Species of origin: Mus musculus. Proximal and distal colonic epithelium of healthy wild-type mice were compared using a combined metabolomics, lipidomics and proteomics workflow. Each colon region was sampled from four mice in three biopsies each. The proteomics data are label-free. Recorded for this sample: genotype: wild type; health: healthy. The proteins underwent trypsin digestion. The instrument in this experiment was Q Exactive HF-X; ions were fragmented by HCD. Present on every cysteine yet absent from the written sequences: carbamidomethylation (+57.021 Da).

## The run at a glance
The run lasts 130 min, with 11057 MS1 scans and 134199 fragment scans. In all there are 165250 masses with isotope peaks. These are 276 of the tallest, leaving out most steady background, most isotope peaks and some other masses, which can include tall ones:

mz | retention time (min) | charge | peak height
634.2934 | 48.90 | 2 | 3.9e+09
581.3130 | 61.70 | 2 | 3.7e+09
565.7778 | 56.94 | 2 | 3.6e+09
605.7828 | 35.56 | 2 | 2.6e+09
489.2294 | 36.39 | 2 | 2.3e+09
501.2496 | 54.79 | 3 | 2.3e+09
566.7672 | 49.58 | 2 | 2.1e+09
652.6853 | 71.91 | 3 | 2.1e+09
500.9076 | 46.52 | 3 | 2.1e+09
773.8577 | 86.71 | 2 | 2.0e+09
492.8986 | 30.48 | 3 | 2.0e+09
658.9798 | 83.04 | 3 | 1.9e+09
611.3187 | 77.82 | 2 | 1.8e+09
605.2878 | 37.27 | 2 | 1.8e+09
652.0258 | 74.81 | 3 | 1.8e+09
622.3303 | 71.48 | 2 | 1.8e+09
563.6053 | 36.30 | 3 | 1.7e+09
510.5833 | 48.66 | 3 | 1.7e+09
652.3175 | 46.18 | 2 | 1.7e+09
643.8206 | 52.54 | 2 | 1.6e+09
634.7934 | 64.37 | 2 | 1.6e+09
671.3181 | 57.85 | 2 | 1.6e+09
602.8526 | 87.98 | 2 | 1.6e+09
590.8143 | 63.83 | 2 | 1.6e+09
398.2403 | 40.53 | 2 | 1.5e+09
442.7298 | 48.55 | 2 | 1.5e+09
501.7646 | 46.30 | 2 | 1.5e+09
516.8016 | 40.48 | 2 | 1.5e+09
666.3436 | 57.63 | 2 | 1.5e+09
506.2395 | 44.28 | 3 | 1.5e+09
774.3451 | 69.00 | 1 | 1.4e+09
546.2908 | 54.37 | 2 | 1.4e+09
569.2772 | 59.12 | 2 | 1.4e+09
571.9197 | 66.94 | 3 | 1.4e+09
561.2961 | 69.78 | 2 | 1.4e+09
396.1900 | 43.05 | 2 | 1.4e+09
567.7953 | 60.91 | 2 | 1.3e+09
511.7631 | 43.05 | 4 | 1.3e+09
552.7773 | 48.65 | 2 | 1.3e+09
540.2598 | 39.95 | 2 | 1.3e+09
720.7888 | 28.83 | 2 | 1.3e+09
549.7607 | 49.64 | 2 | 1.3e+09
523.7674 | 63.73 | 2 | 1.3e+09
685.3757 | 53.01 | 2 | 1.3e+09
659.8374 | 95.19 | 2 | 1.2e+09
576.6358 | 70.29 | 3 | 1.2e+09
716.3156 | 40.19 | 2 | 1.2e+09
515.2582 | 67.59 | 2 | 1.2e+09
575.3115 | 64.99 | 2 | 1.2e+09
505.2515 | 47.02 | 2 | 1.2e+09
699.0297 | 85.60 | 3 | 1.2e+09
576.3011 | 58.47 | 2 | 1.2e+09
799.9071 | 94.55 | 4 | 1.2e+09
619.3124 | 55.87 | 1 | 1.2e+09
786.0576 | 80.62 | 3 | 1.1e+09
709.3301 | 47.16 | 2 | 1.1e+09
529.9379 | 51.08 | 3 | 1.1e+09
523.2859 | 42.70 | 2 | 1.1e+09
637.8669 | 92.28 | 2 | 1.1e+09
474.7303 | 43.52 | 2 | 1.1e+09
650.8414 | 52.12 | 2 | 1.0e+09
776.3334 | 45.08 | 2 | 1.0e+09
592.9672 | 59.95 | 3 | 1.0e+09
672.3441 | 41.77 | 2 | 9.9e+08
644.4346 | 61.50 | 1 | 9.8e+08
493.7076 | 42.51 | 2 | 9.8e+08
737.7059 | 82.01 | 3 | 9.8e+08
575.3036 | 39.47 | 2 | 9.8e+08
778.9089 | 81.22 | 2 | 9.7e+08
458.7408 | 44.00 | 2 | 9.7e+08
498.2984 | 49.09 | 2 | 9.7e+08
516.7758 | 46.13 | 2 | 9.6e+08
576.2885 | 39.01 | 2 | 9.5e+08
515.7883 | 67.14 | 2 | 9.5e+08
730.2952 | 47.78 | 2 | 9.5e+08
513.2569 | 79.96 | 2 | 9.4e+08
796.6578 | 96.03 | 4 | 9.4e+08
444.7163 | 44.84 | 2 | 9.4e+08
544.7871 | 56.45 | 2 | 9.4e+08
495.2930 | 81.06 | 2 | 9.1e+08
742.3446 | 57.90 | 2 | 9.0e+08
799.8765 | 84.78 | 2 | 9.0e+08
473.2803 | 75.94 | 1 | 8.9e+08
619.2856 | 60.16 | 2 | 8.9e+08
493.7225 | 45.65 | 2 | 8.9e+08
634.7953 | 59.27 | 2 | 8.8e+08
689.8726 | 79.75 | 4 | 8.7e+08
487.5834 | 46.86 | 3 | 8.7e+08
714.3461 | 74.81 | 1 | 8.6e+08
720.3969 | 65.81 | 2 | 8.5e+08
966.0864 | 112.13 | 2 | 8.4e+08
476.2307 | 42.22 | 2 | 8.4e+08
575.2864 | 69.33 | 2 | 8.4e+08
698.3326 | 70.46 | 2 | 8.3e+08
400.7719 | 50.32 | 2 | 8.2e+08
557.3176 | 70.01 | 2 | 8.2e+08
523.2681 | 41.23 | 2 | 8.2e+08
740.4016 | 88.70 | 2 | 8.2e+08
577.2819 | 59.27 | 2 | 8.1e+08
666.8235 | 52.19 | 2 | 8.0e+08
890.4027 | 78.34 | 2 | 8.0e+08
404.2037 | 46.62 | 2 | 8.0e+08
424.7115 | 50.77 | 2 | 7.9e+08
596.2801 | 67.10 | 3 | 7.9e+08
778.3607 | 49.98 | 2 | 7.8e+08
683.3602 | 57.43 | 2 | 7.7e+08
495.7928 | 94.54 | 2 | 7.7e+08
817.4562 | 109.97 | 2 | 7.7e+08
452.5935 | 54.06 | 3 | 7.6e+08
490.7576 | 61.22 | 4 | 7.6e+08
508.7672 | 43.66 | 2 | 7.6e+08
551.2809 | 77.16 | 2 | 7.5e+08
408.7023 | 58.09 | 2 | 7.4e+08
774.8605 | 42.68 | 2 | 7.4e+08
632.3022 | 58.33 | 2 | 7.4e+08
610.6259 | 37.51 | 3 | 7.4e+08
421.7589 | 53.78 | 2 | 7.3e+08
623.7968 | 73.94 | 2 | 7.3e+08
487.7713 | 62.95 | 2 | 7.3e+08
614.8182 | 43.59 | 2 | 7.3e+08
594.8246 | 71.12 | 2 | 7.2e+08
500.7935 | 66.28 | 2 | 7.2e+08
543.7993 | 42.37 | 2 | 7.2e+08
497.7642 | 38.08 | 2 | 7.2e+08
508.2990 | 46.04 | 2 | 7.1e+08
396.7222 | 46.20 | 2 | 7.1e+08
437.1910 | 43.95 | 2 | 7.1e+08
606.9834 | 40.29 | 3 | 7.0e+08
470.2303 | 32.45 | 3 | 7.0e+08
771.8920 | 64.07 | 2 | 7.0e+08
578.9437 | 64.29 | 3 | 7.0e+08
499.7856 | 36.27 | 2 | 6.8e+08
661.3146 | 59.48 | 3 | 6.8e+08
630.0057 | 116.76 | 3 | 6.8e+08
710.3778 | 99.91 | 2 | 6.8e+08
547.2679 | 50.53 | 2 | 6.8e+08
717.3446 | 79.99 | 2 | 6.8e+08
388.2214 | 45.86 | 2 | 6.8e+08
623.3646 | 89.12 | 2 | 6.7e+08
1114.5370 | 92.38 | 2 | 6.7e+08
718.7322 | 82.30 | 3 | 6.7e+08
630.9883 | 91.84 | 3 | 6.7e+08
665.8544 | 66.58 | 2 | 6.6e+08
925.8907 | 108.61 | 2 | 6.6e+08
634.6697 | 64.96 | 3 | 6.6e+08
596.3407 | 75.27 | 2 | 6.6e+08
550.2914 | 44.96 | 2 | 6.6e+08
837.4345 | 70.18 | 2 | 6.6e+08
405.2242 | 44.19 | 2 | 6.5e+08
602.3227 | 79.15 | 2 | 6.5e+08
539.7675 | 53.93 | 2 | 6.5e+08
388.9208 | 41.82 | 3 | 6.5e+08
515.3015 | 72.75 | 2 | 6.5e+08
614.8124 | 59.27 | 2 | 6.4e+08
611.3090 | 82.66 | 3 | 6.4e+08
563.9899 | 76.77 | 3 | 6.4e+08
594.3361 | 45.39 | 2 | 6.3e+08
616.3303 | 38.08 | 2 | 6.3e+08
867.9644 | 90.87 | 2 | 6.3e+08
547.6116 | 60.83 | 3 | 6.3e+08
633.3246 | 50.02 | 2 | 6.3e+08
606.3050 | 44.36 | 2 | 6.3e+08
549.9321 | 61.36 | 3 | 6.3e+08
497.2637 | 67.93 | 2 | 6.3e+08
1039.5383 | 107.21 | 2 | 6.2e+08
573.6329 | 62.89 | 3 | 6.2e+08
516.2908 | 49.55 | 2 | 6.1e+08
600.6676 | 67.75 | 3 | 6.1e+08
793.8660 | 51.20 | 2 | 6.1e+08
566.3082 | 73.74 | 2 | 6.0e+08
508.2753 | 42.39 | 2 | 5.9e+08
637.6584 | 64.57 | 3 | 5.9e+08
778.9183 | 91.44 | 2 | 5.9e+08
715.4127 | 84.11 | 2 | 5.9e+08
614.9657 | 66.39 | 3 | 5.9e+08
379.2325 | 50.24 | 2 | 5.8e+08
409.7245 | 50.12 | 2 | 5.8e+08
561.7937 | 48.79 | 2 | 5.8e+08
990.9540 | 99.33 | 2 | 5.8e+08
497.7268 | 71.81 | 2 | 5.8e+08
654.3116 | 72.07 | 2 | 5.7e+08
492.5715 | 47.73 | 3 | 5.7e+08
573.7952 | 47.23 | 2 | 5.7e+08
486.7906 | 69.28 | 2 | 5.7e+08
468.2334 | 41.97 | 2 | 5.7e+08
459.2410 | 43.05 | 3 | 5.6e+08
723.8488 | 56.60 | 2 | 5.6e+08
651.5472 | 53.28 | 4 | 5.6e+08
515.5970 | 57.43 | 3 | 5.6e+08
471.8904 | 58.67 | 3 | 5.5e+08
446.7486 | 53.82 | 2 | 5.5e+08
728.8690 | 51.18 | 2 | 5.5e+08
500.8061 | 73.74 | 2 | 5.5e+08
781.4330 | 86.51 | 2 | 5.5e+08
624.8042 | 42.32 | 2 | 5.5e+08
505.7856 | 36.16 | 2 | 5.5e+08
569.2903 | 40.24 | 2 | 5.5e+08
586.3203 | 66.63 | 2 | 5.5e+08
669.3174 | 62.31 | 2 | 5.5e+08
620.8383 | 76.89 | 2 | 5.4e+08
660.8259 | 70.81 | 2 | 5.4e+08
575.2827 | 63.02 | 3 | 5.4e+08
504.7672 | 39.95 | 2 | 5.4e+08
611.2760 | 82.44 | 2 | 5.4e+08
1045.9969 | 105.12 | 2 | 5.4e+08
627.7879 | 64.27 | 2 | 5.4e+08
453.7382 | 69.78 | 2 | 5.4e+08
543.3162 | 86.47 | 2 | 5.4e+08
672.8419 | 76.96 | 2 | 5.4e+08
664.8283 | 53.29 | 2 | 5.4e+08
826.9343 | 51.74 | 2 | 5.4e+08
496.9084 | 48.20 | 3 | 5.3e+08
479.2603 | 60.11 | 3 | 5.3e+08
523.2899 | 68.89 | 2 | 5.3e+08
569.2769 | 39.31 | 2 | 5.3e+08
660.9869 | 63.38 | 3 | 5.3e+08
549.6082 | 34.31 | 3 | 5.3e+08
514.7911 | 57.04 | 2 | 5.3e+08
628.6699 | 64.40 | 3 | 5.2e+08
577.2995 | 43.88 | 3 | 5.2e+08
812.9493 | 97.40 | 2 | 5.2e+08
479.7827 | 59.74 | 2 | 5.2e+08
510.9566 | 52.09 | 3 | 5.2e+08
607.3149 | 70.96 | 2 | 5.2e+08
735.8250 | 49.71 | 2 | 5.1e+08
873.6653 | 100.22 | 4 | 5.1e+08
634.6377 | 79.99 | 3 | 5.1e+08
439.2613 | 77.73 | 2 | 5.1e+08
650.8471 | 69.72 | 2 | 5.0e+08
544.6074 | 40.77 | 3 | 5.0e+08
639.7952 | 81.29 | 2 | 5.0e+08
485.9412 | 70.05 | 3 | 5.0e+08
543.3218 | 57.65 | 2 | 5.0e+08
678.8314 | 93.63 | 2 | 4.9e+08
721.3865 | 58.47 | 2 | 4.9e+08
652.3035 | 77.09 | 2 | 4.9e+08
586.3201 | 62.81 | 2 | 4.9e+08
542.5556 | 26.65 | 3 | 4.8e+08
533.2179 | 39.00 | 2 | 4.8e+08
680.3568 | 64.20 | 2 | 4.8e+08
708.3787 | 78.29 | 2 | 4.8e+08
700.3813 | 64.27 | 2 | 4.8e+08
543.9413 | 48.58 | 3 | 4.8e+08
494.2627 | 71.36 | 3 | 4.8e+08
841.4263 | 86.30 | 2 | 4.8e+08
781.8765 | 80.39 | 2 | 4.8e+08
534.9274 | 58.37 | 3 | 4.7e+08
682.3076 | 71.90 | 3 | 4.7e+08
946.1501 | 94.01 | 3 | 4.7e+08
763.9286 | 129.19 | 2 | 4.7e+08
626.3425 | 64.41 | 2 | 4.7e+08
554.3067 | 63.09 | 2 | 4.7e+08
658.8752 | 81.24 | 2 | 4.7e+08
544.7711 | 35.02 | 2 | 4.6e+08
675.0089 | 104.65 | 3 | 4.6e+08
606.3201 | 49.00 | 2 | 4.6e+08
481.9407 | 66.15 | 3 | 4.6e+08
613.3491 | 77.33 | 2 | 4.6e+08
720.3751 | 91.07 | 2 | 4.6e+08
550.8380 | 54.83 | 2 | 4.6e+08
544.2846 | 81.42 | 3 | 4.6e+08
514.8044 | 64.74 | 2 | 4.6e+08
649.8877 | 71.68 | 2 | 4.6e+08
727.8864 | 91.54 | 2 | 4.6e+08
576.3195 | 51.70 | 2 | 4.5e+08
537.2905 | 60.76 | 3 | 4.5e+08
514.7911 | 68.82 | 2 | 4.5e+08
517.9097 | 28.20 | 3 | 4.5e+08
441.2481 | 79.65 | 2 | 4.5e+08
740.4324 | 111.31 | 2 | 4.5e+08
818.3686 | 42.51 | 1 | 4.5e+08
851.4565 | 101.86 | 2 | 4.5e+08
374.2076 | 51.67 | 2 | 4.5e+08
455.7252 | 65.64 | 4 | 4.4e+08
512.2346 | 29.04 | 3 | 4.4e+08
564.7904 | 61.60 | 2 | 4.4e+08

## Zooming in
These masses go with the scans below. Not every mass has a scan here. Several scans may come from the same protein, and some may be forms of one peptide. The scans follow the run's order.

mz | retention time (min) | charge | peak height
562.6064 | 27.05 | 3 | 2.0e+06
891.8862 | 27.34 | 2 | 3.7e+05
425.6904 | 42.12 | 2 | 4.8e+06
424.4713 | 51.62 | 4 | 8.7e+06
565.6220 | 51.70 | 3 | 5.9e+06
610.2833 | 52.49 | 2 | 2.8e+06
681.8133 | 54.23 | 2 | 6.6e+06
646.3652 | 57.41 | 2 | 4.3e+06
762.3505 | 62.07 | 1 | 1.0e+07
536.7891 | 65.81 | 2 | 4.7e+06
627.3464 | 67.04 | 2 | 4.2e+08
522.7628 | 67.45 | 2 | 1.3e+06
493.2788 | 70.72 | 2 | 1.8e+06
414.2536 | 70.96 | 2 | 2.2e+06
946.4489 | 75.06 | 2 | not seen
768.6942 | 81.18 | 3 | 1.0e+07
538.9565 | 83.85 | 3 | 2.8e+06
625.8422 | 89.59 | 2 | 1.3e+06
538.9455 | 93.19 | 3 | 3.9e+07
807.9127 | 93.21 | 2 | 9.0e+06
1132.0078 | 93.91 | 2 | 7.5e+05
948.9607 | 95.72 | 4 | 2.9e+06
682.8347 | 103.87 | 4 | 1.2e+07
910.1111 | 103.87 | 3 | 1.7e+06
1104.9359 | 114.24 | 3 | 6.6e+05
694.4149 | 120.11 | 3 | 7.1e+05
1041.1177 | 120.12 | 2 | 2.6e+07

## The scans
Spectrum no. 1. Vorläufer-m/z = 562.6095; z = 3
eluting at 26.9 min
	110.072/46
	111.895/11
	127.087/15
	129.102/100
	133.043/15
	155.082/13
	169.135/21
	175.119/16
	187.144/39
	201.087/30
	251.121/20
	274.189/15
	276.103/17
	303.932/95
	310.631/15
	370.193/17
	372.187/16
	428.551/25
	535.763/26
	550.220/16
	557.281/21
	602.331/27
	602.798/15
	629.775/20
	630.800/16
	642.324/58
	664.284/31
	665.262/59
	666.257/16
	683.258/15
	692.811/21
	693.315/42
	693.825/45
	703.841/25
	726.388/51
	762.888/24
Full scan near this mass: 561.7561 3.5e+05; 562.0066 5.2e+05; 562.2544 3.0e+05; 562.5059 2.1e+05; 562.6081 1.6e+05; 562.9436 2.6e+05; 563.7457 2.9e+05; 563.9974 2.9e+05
Peak annotations:
175.12  y1
602.33  y6
370.19  y7^2
629.78  y12^2
693.83  y13^2
201.09  b2
110.07  imm(H)
Proposed peptides:
#1 AEVKEDSTSHGEIAGR - 0.90

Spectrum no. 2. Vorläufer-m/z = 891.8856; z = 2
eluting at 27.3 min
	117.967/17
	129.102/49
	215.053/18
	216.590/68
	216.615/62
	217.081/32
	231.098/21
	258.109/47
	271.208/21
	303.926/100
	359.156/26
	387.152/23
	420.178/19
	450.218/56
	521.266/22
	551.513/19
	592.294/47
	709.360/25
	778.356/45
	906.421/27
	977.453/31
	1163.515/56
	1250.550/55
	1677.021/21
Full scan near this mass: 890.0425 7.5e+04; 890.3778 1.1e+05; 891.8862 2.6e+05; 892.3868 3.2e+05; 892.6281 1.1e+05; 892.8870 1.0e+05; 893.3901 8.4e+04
Peak annotations:
450.22  y4
592.29  y6
778.36  y8
906.42  y9
977.45  y10
1163.52  y12
1250.55  y13
217.08  y2-H2O
258.11  b3-H2O
387.15  b4-H2O
231.10  internal-TE
359.16  internal-TEQ
Proposed peptides:
#1 SSTEQSGEAQGEAAKSES - 0.90

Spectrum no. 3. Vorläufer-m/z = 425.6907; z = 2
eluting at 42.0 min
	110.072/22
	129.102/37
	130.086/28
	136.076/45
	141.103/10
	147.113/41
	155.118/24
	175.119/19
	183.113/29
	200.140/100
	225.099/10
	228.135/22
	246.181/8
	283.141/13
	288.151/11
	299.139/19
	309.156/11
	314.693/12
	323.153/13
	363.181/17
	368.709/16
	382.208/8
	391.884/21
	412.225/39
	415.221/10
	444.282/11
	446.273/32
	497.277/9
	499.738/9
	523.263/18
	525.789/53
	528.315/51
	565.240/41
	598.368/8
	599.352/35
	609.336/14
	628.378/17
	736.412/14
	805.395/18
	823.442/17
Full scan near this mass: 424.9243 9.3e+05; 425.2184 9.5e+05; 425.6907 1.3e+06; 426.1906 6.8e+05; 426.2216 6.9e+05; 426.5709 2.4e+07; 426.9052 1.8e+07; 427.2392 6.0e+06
Peak annotations:
175.12  y1
363.18  y3
565.24  y5
Proposed peptides:
#1 DGLSDMGR - 0.90
Likely interfering peptide: NLGGISHAPNAVK [z=3] - y1 147.11, b2 228.14, y2 246.18, y5 528.32, y6 599.35, y7 736.41, y8 823.44

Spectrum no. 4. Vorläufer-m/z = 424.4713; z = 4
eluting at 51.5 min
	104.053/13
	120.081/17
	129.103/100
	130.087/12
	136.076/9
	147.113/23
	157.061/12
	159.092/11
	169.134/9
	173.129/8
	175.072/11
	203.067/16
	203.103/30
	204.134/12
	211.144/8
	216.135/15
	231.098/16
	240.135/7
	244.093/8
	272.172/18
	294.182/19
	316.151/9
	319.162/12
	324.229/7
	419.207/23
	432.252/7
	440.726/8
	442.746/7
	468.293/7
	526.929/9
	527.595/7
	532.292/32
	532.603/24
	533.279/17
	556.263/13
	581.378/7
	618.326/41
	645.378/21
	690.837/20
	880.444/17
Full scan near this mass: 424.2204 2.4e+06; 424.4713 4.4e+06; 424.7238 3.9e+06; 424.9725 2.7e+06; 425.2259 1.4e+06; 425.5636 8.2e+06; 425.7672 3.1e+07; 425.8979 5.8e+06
Peak annotations:
147.11  y1
294.18  y2
556.26  y4
880.44  y7
440.73  y7^2
690.84  y11^2
532.60  y13^3
129.10  y1-H2O
130.09  y1-NH3
104.05  imm(M)
120.08  imm(F)
Proposed peptides:
#1 VSKNEEKPVQMMFK - 0.90

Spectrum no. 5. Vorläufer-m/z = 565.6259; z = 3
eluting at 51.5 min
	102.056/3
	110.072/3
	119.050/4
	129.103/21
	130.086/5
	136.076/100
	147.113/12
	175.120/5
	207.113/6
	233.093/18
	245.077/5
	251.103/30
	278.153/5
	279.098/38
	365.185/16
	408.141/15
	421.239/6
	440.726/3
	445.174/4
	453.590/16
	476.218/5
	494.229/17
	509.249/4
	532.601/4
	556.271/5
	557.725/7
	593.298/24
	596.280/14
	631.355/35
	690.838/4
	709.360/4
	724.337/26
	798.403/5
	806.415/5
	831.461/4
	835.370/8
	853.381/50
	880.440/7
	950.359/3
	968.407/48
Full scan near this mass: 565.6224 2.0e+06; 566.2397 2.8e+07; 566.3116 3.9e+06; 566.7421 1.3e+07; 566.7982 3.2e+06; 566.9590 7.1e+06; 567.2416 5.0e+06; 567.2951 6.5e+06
The same neutral mass as scan 4, in a different charge state and at about the same time. Recurring here: scan 4's y1, y7, y7^2, y11^2 and y13^3.
Peak annotations:
147.11  y1
880.44  y7
440.73  y7^2
690.84  y11^2
798.40  y13^2
532.60  y13^3
129.10  y1-H2O
130.09  y1-NH3
102.06  imm(E)
Proposed peptides:
#1 VSKNEEKPVQMMFK - 0.90
Likely interfering peptide: YDEMVESMK [z=2] - y2 278.15, b2 279.10, y3 365.19, b3 408.14, y4 494.23, y5 593.30, y6 724.34, y7 853.38, y8 968.41

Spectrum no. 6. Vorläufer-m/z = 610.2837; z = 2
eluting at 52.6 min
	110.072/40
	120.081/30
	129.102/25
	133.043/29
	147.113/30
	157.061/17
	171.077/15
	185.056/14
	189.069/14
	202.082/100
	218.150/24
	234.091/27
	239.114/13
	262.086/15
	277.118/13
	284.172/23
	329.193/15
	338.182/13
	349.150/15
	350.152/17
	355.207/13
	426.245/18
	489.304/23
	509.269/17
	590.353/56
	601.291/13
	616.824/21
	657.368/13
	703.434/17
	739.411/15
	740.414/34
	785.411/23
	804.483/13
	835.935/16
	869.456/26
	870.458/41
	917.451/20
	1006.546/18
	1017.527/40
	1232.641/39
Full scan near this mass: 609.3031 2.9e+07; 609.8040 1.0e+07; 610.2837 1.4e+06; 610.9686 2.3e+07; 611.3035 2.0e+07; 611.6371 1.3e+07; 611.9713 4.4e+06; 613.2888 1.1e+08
Peak annotations:
329.19  y3
657.37  y6
917.45  y8
Proposed peptides:
#1 NGMMESQLPGR - 0.90
Likely interfering peptide: CTVTHPESDTLTGTIAK [z=3] - y1 147.11, y2 218.15, b2 262.09, y5 489.30, y6 590.35, y7 703.43, y8 804.48, y10 1006.55, y12 1232.64

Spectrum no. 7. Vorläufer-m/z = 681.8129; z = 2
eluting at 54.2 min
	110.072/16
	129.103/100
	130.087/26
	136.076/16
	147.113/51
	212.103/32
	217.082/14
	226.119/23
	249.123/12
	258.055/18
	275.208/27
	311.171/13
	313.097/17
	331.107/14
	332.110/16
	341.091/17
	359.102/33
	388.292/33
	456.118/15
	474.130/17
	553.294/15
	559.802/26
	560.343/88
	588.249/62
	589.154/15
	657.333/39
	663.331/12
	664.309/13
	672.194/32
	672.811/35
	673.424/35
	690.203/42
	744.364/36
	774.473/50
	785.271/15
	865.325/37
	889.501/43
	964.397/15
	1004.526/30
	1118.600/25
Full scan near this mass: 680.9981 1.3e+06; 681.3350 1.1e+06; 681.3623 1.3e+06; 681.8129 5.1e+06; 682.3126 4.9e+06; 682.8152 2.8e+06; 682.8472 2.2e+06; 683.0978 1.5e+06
Peak annotations:
147.11  y1
275.21  y2
388.29  y3
560.34  y5
673.42  y6
774.47  y7
889.50  y8
1004.53  y9
553.29  y10^2
258.06  b2
359.10  b3
474.13  b4
589.15  b5
690.20  b6
129.10  y1-H2O
130.09  y1-NH3
341.09  b3-H2O
456.12  b4-H2O
672.19  b6-H2O
785.27  b7-H2O
331.11  a3
672.81  p-H2O^2
217.08  internal-TD
332.11  internal-TDD
Proposed peptides:
#1 CN[Ammonia-loss]TDDTIGDLKK - 0.90

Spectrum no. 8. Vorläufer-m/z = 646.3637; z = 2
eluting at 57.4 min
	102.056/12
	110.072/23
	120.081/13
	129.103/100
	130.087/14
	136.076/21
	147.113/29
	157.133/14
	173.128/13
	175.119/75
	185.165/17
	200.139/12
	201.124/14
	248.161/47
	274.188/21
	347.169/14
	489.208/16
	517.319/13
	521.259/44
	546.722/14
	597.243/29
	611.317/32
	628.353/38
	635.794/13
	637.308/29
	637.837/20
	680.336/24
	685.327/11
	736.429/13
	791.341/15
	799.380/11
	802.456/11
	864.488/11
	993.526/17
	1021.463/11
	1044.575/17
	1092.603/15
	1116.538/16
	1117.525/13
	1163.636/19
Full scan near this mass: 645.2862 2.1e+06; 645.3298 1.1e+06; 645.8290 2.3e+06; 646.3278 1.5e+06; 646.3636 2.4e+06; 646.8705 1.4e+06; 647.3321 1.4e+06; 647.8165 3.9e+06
Peak annotations:
147.11  y1
248.16  y2
736.43  y6
864.49  y7
993.53  y8
1092.60  y9
1163.64  y10
200.14  b2
802.46  b7
1044.58  b9
129.10  y1-H2O
130.09  y1-NH3
102.06  imm(E)
120.08  imm(F)
Proposed peptides:
#1 KAVEQFVLETK - 0.90
Likely interfering peptide: RLPEDLYNDR [z=2] - y1 175.12, b5 611.32, y5 680.34, y8 1021.46, b9 1116.54

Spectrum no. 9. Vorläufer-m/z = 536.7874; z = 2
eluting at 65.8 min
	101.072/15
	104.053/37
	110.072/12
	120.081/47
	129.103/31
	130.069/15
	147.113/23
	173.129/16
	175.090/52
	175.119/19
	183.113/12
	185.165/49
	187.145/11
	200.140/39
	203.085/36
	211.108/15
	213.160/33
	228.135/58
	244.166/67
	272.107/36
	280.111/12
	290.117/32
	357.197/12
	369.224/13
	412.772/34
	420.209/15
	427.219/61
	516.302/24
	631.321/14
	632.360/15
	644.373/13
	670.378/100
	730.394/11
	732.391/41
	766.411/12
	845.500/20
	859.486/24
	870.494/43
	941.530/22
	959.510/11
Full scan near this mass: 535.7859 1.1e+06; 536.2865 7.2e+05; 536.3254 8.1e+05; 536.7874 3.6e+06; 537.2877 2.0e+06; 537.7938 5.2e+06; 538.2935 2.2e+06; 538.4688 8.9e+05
Peak annotations:
147.11  y1
244.17  y2
670.38  y6
870.49  y8
941.53  y9
203.09  b2
290.12  b3
129.10  y1-H2O
272.11  b3-H2O
175.09  a2
427.22  internal-PLTD
104.05  imm(M)
Proposed peptides:
#1 MASLPLTDPK - 0.99

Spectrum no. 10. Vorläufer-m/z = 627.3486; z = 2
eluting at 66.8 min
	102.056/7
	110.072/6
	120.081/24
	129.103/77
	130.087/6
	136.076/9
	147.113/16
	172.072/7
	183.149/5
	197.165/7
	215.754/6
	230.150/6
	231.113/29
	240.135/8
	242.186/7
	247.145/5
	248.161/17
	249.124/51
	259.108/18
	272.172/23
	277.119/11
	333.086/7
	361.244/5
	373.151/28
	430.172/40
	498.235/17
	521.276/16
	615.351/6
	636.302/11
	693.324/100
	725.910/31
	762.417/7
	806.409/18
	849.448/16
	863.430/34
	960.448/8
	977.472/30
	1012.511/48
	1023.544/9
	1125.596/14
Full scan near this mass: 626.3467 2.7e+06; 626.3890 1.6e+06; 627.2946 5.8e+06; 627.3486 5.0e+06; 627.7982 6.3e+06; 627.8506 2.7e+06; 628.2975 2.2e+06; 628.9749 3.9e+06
Peak annotations:
272.17  y2
615.35  y5
762.42  y6
849.45  y7
1012.51  y8
1125.60  y9
242.19  b2
102.06  imm(E)
120.08  imm(F)
136.08  imm(Y)
Proposed peptides:
#1 KIYSFTLEPR - 0.99

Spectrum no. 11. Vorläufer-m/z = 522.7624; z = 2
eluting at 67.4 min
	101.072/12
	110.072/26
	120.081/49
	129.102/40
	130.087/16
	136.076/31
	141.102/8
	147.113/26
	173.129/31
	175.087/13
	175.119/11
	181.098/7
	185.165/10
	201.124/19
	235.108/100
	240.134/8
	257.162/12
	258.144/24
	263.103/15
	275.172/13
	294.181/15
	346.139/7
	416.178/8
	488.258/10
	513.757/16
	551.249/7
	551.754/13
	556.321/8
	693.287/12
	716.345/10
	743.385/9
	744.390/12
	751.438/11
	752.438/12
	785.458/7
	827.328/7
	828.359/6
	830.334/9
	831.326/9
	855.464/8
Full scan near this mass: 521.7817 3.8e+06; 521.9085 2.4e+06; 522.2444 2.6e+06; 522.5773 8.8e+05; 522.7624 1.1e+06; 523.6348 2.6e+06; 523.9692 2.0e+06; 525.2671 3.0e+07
Peak annotations:
147.11  y1
294.18  y2
556.32  y4
716.35  y5
129.10  y1-H2O
130.09  y1-NH3
101.07  a1
513.76  p-H2O^2
120.08  imm(F)
136.08  imm(Y)
Proposed peptides:
#1 QSLCYVFK - 0.99

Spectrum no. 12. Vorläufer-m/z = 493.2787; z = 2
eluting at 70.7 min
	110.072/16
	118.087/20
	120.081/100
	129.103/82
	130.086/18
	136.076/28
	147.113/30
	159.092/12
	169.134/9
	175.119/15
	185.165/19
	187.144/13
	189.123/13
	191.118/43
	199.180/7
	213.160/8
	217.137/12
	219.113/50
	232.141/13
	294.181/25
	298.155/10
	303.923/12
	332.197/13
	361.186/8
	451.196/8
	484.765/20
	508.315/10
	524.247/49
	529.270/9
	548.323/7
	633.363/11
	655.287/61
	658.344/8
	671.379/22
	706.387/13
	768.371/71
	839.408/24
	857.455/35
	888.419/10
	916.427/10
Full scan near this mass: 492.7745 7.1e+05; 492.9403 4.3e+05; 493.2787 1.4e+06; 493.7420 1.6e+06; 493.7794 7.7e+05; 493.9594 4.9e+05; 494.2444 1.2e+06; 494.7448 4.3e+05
Peak annotations:
147.11  y1
294.18  y2
508.32  y4
671.38  y5
857.46  y6
129.10  y1-H2O
130.09  y1-NH3
298.16  b2-NH3
484.77  p-NH3^2
451.20  internal-WYT
120.08  imm(F)
136.08  imm(Y)
159.09  imm(W)
Proposed peptides:
#1 KWYTIFK - 0.99
Likely interfering peptide: FALMYEGR [z=2] - y1 175.12, b2 219.11, y2 232.14, b3 332.20, y3 361.19, y4 524.25, y5 655.29, y6 768.37, y7 839.41

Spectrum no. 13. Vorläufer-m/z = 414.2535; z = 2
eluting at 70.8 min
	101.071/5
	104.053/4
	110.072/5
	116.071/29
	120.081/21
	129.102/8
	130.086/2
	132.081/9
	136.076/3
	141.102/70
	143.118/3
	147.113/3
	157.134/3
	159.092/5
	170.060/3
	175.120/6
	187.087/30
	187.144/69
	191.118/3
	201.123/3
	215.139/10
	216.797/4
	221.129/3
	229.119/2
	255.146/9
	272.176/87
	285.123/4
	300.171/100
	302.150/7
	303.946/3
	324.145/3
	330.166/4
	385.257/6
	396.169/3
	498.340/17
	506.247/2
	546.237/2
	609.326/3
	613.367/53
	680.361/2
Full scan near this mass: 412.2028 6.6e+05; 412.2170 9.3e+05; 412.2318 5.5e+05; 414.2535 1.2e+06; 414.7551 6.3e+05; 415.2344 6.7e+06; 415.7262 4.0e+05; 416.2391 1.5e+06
Peak annotations:
175.12  y1
272.18  y2
385.26  y3
498.34  y4
613.37  y5
215.14  b2
330.17  b3
255.15  y2-NH3
187.14  a2
201.12  internal-LD-CO
229.12  internal-LD
Proposed peptides:
#1 TLDIIPR - 0.99

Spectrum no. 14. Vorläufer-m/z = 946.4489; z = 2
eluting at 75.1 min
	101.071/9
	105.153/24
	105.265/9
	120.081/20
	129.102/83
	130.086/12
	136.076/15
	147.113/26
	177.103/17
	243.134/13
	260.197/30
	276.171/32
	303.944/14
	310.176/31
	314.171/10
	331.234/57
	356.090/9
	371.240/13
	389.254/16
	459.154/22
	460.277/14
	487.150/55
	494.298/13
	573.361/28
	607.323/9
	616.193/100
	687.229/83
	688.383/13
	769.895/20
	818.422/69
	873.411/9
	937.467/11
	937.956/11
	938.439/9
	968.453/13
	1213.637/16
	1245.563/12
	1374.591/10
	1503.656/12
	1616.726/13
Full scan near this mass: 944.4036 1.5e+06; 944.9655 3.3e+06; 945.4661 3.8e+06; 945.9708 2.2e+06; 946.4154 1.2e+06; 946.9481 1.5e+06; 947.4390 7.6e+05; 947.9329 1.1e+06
Peak annotations:
147.11  y1
310.18  y2
494.30  y4
968.45  y8
1245.56  y10
1374.59  y11
1503.66  y12
1616.73  y13
276.17  b2
389.25  b3
129.10  y1-H2O
130.09  y1-NH3
120.08  imm(F)
136.08  imm(Y)
Proposed peptides:
#1 FKLEENYNMNDALYK - 0.99

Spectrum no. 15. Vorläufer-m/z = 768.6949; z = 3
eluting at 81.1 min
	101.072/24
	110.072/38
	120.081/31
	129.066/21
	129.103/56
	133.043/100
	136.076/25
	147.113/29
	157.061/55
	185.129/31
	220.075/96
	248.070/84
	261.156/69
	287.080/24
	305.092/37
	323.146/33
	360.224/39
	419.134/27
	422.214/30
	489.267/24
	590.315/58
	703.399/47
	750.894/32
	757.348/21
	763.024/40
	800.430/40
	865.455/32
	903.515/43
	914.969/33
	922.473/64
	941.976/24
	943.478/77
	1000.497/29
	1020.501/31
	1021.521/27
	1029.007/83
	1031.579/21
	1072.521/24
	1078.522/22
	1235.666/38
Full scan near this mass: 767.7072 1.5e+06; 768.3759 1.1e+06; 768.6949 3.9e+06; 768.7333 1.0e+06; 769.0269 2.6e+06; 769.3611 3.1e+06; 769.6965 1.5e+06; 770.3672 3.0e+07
Peak annotations:
147.11  y1
261.16  y2
360.22  y3
489.27  y4
590.32  y5
703.40  y6
903.52  y8
1031.58  y9
1235.67  y11
750.89  y13^2
800.43  y14^2
914.97  y17^2
943.48  y18^2
1000.50  y19^2
1029.01  y20^2
1072.52  y21^2
248.07  b2
305.09  b3
419.13  b4
129.10  y1-H2O
1020.50  y20-NH3^2
287.08  b3-H2O
133.04  a1
220.08  a2
763.02  p-NH3^3
101.07  imm(Q)
110.07  imm(H)
120.08  imm(F)
Proposed peptides:
#1 CSGNGGGDVHQGFQSLLTEVNK - 0.99
Likely interfering peptide: GQHVPGSPFQFTVGPLGEGGAHK [z=3] - b3 323.15, b4 422.21, y9 865.46, y10 922.47

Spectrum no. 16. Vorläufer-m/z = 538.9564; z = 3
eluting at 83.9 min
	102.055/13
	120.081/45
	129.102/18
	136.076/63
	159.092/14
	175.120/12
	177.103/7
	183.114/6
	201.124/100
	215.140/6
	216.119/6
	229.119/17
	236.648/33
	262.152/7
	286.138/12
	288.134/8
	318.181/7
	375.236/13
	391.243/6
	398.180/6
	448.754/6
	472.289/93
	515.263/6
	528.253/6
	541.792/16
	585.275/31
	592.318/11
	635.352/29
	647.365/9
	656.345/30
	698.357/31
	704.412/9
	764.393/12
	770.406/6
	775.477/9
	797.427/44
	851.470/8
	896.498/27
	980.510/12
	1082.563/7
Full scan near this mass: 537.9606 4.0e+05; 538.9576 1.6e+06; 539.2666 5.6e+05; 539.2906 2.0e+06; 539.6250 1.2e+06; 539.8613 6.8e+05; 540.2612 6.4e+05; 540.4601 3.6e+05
Peak annotations:
175.12  y1
262.15  y2
375.24  y3
472.29  y4
236.65  y4^2
635.35  y5
318.18  y5^2
764.39  y6
851.47  b7
980.51  b8
183.11  internal-LS-H2O
201.12  internal-LS
102.06  imm(E)
120.08  imm(F)
136.08  imm(Y)
Proposed peptides:
#1 LKEYLGFEYPLSR - 0.99

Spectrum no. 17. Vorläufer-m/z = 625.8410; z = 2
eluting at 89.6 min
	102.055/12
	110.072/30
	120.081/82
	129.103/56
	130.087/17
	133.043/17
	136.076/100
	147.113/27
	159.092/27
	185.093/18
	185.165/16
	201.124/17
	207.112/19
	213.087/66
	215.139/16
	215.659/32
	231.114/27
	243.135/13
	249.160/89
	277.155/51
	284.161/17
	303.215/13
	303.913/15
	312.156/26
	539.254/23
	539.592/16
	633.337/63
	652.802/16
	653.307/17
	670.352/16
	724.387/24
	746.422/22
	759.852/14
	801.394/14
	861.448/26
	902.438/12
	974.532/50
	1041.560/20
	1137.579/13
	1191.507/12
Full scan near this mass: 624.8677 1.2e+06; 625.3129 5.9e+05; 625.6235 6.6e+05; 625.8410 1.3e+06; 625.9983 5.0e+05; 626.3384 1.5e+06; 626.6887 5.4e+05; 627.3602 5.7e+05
Peak annotations:
147.11  y1
633.34  y5
746.42  y6
861.45  y7
974.53  y8
277.16  b2
129.10  y1-H2O
130.09  y1-NH3
249.16  a2
120.08  imm(F)
136.08  imm(Y)
Proposed peptides:
#1 IYLDLPQNFK - 0.99

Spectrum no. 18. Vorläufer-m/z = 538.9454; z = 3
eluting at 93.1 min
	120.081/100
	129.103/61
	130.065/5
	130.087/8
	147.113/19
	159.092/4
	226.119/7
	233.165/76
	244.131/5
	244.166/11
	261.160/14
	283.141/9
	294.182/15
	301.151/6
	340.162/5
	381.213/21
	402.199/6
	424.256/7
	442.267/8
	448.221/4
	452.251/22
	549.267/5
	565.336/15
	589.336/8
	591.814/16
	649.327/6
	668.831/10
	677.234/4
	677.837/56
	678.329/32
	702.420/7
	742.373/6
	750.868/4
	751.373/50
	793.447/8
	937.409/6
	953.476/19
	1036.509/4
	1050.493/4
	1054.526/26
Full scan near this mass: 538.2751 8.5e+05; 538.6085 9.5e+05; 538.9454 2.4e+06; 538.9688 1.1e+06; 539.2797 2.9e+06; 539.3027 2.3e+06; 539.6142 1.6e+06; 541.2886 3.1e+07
Peak annotations:
147.11  y1
294.18  y2
381.21  y3
452.25  y4
565.34  y5
793.45  y7
953.48  y8
1054.53  y9
591.81  y10^2
649.33  y11^2
677.84  y12^2
751.37  y13^2
261.16  b2
937.41  b8
1050.49  b9
129.10  y1-H2O
130.09  y1-NH3
1036.51  y9-H2O
668.83  y12-H2O^2
742.37  y13-H2O^2
233.17  a2
244.13  internal-DK
301.15  internal-GDK
402.20  internal-GDKT
448.22  internal-FGDK
120.08  imm(F)
Proposed peptides:
#1 LFGDKTCDLLASFK - 0.99

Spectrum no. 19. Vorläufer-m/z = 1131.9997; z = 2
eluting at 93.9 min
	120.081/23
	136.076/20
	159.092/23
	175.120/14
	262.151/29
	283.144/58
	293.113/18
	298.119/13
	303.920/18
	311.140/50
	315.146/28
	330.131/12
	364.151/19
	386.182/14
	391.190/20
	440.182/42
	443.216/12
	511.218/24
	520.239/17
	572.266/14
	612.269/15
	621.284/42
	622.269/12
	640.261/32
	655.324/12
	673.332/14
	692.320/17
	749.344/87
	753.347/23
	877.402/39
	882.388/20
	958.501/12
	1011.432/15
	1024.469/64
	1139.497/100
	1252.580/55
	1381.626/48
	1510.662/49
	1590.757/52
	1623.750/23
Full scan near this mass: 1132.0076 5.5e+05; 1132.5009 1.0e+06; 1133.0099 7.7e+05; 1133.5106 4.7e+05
Peak annotations:
175.12  y1
262.15  y2
391.19  y3
520.24  y4
621.28  y5
692.32  y6
749.34  y7
877.40  y8
1024.47  y9
1139.50  y10
1252.58  y11
1381.63  y12
1510.66  y13
1623.75  y14
311.14  b2
440.18  b3
511.22  b4
640.26  b5
753.35  b6
882.39  b7
1011.43  b8
283.14  a2
612.27  a5
293.11  internal-YE
330.13  internal-EAE
364.15  internal-YEA
443.22  internal-EAEL
120.08  imm(F)
136.08  imm(Y)
Proposed peptides:
#1 FYEAELEELDFQGATEESR - 0.90

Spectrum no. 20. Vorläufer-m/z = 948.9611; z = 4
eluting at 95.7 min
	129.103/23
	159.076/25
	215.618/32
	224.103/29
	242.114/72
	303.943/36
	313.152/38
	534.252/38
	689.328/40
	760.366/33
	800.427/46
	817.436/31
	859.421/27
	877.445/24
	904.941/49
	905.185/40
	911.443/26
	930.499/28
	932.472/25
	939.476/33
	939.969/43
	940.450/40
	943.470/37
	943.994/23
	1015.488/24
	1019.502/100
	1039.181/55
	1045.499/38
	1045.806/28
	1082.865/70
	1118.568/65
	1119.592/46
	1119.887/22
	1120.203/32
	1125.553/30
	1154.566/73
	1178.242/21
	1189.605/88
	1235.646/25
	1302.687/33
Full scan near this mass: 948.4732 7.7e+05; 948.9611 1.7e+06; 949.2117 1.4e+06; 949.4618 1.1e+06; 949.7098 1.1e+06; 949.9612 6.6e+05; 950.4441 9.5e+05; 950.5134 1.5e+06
Peak annotations:
1235.65  y11
800.43  y14^2
943.47  y18^2
159.08  b2
129.10  y1-H2O
877.45  y16-H2O^2
242.11  b3-H2O
313.15  b4-H2O
Proposed peptides:
#1 GTTASQMAQALALDKCSGNGGGDVHQGFQSLLTEVNK with an M+2 precursor - 0.40
#2 GTTASQMAQALALDKCSGN[Deamidated]GGGDVHQGFQSLLTEVNK with an M+1 precursor - 0.15
Either deamidation, or the instrument picked a heavier isotope.

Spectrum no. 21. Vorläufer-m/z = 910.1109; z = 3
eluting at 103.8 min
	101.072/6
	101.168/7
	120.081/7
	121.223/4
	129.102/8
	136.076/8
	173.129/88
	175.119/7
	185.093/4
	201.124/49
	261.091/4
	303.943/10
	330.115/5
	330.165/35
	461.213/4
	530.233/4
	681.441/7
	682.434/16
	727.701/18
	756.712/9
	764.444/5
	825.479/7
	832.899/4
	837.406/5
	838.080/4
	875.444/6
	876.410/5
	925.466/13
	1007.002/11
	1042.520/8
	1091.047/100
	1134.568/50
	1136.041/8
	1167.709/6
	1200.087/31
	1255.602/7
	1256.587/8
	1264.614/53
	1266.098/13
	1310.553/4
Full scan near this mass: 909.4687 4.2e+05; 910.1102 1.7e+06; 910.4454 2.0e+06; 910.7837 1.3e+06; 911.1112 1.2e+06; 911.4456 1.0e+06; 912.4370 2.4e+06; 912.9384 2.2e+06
Peak annotations:
175.12  y1
925.47  y15^2
1007.00  y16^2
1042.52  y17^2
1091.05  y18^2
1134.57  y19^2
1200.09  y20^2
1264.61  y21^2
201.12  b2
330.17  b3
461.21  b4
1255.60  y21-H2O^2
530.23  b5-H2O
173.13  a2
185.09  internal-SP
261.09  internal-EM
120.08  imm(F)
136.08  imm(Y)
Proposed peptides:
#1 TVEMSPAYTEEELKRFEEELAAR - 0.90

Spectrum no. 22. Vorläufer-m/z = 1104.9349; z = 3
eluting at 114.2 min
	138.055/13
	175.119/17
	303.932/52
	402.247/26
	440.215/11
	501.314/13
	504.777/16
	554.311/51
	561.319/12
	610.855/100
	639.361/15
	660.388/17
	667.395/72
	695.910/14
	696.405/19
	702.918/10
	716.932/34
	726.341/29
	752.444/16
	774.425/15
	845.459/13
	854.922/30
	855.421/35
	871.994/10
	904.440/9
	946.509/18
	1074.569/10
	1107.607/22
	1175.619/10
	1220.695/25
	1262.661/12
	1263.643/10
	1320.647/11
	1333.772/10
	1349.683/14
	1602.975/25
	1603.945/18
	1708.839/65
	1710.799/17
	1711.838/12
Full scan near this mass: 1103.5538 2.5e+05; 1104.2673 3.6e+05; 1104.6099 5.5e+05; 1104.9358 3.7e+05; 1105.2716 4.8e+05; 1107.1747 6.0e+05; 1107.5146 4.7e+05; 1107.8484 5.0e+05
Peak annotations:
175.12  y1
402.25  y3
501.31  y4
774.43  y6
845.46  y7
946.51  y8
1074.57  y9
1175.62  y10
1262.66  y11
1349.68  y12
1708.84  y15
854.92  y15^2
904.44  y16^2
504.78  b9^2
1107.61  b10
554.31  b10^2
1220.70  b11
610.86  b11^2
1333.77  b12
667.40  b12^2
716.93  b13^2
752.44  b14^2
1602.98  b15
855.42  y15^2+i
Proposed peptides:
#1 IIRGPEDQVVLLVAVPDFSSTQTACLVNLR with an M+2 precursor - 0.99

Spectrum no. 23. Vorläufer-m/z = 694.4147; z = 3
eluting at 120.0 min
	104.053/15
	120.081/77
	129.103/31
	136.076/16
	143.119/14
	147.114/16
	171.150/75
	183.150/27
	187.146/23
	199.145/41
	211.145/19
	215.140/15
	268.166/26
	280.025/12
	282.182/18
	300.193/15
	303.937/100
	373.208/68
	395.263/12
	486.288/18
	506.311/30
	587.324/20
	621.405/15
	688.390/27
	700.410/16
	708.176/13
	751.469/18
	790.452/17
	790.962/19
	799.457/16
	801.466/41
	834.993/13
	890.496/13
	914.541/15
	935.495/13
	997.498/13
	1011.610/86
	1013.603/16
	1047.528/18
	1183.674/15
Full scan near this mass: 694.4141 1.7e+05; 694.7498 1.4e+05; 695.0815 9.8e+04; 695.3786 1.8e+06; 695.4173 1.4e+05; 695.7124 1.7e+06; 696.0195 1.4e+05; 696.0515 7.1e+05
Peak annotations:
147.11  y1
373.21  y3
486.29  y4
688.39  y6
801.47  y7
914.54  y8
1011.61  y9
506.31  y9^2
1183.67  y11
799.46  y15^2
834.99  y16^2
199.15  b2
300.19  b3
751.47  b8
129.10  y1-H2O
790.45  y15-H2O^2
790.96  y15-NH3^2
282.18  b3-H2O
395.26  b4-H2O
171.15  a2
183.15  internal-PL-CO
187.15  internal-TI-CO
211.15  internal-PL
215.14  internal-TI
268.17  internal-PGL
120.08  imm(F)
Proposed peptides:
#1 VVTIAPGLFATPLLTTLPEK - 0.99

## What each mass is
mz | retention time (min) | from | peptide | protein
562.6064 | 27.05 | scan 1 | AEVKEDSTSHGEIAGR | Zkscan1
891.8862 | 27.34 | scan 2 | SSTEQSGEAQGEAAKSES | Pkia
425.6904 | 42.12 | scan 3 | DGLSDMGR | Rep15
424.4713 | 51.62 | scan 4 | VSKNEEKPVQMMFK | Serpinb6
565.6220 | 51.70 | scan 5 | VSKNEEKPVQMMFK | Serpinb6
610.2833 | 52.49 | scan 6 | NGMMESQLPGR | Rep15
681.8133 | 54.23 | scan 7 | CN[Ammonia-loss]TDDTIGDLKK | Ubl5
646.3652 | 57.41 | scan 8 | KAVEQFVLETK | Rep15
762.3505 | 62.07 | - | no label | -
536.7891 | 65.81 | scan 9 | MASLPLTDPK | Rep15
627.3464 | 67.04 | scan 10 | KIYSFTLEPR | Nat2 (or a close relative)
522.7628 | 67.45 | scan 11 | QSLCYVFK | Tbc1d1
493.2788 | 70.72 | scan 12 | KWYTIFK | Ubl5
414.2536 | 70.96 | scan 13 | TLDIIPR | Ppat
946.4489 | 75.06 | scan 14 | FKLEENYNMNDALYK | Serpinb6
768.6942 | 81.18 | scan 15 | CSGNGGGDVHQGFQSLLTEVNK | Serpinb6
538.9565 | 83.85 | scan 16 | LKEYLGFEYPLSR | Rep15
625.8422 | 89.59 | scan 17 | IYLDLPQNFK | Rnf14
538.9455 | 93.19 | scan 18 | LFGDKTCDLLASFK | Serpinb6
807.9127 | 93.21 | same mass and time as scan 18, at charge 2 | LFGDKTCDLLASFK | Serpinb6
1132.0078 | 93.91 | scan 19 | FYEAELEELDFQGATEESR | Serpinb6
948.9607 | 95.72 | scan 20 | GTTASQMAQALALDKCSGNGGGDVHQGFQSLLTEVNK with an M+2 precursor (only a guess) | Serpinb6, if the peptide is right
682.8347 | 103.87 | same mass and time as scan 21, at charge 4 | TVEMSPAYTEEELKRFEEELAAR | Nucb1
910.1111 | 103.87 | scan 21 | TVEMSPAYTEEELKRFEEELAAR | Nucb1
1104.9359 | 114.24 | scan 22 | IIRGPEDQVVLLVAVPDFSSTQTACLVNLR with an M+2 precursor | Pold2
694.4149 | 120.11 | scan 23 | VVTIAPGLFATPLLTTLPEK | Hsd17b10
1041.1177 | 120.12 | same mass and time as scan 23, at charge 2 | VVTIAPGLFATPLLTTLPEK | Hsd17b10

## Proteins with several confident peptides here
- Scans 3, 6, 8, 9 and 16: 5 peptides of Rab15 effector protein (Rep15, Q9D7T1). These scans cover residues 35-47, 115-124, 179-200 and 217-224 of its 230 residues.
- Scans 4, 5, 14, 15, 18 and 19: 5 peptides of Serpin B6 (Serpinb6, Q60854). These scans cover residues 62-83, 96-109, 115-133, 191-204 and 276-290 of its 378 residues. Scan 20 may belong here too.
- Scans 7 and 12: 2 peptides of Ubiquitin-like protein 5 (Ubl5, Q9EPV8). These scans cover residues 18-29 and 46-52 of its 73 residues.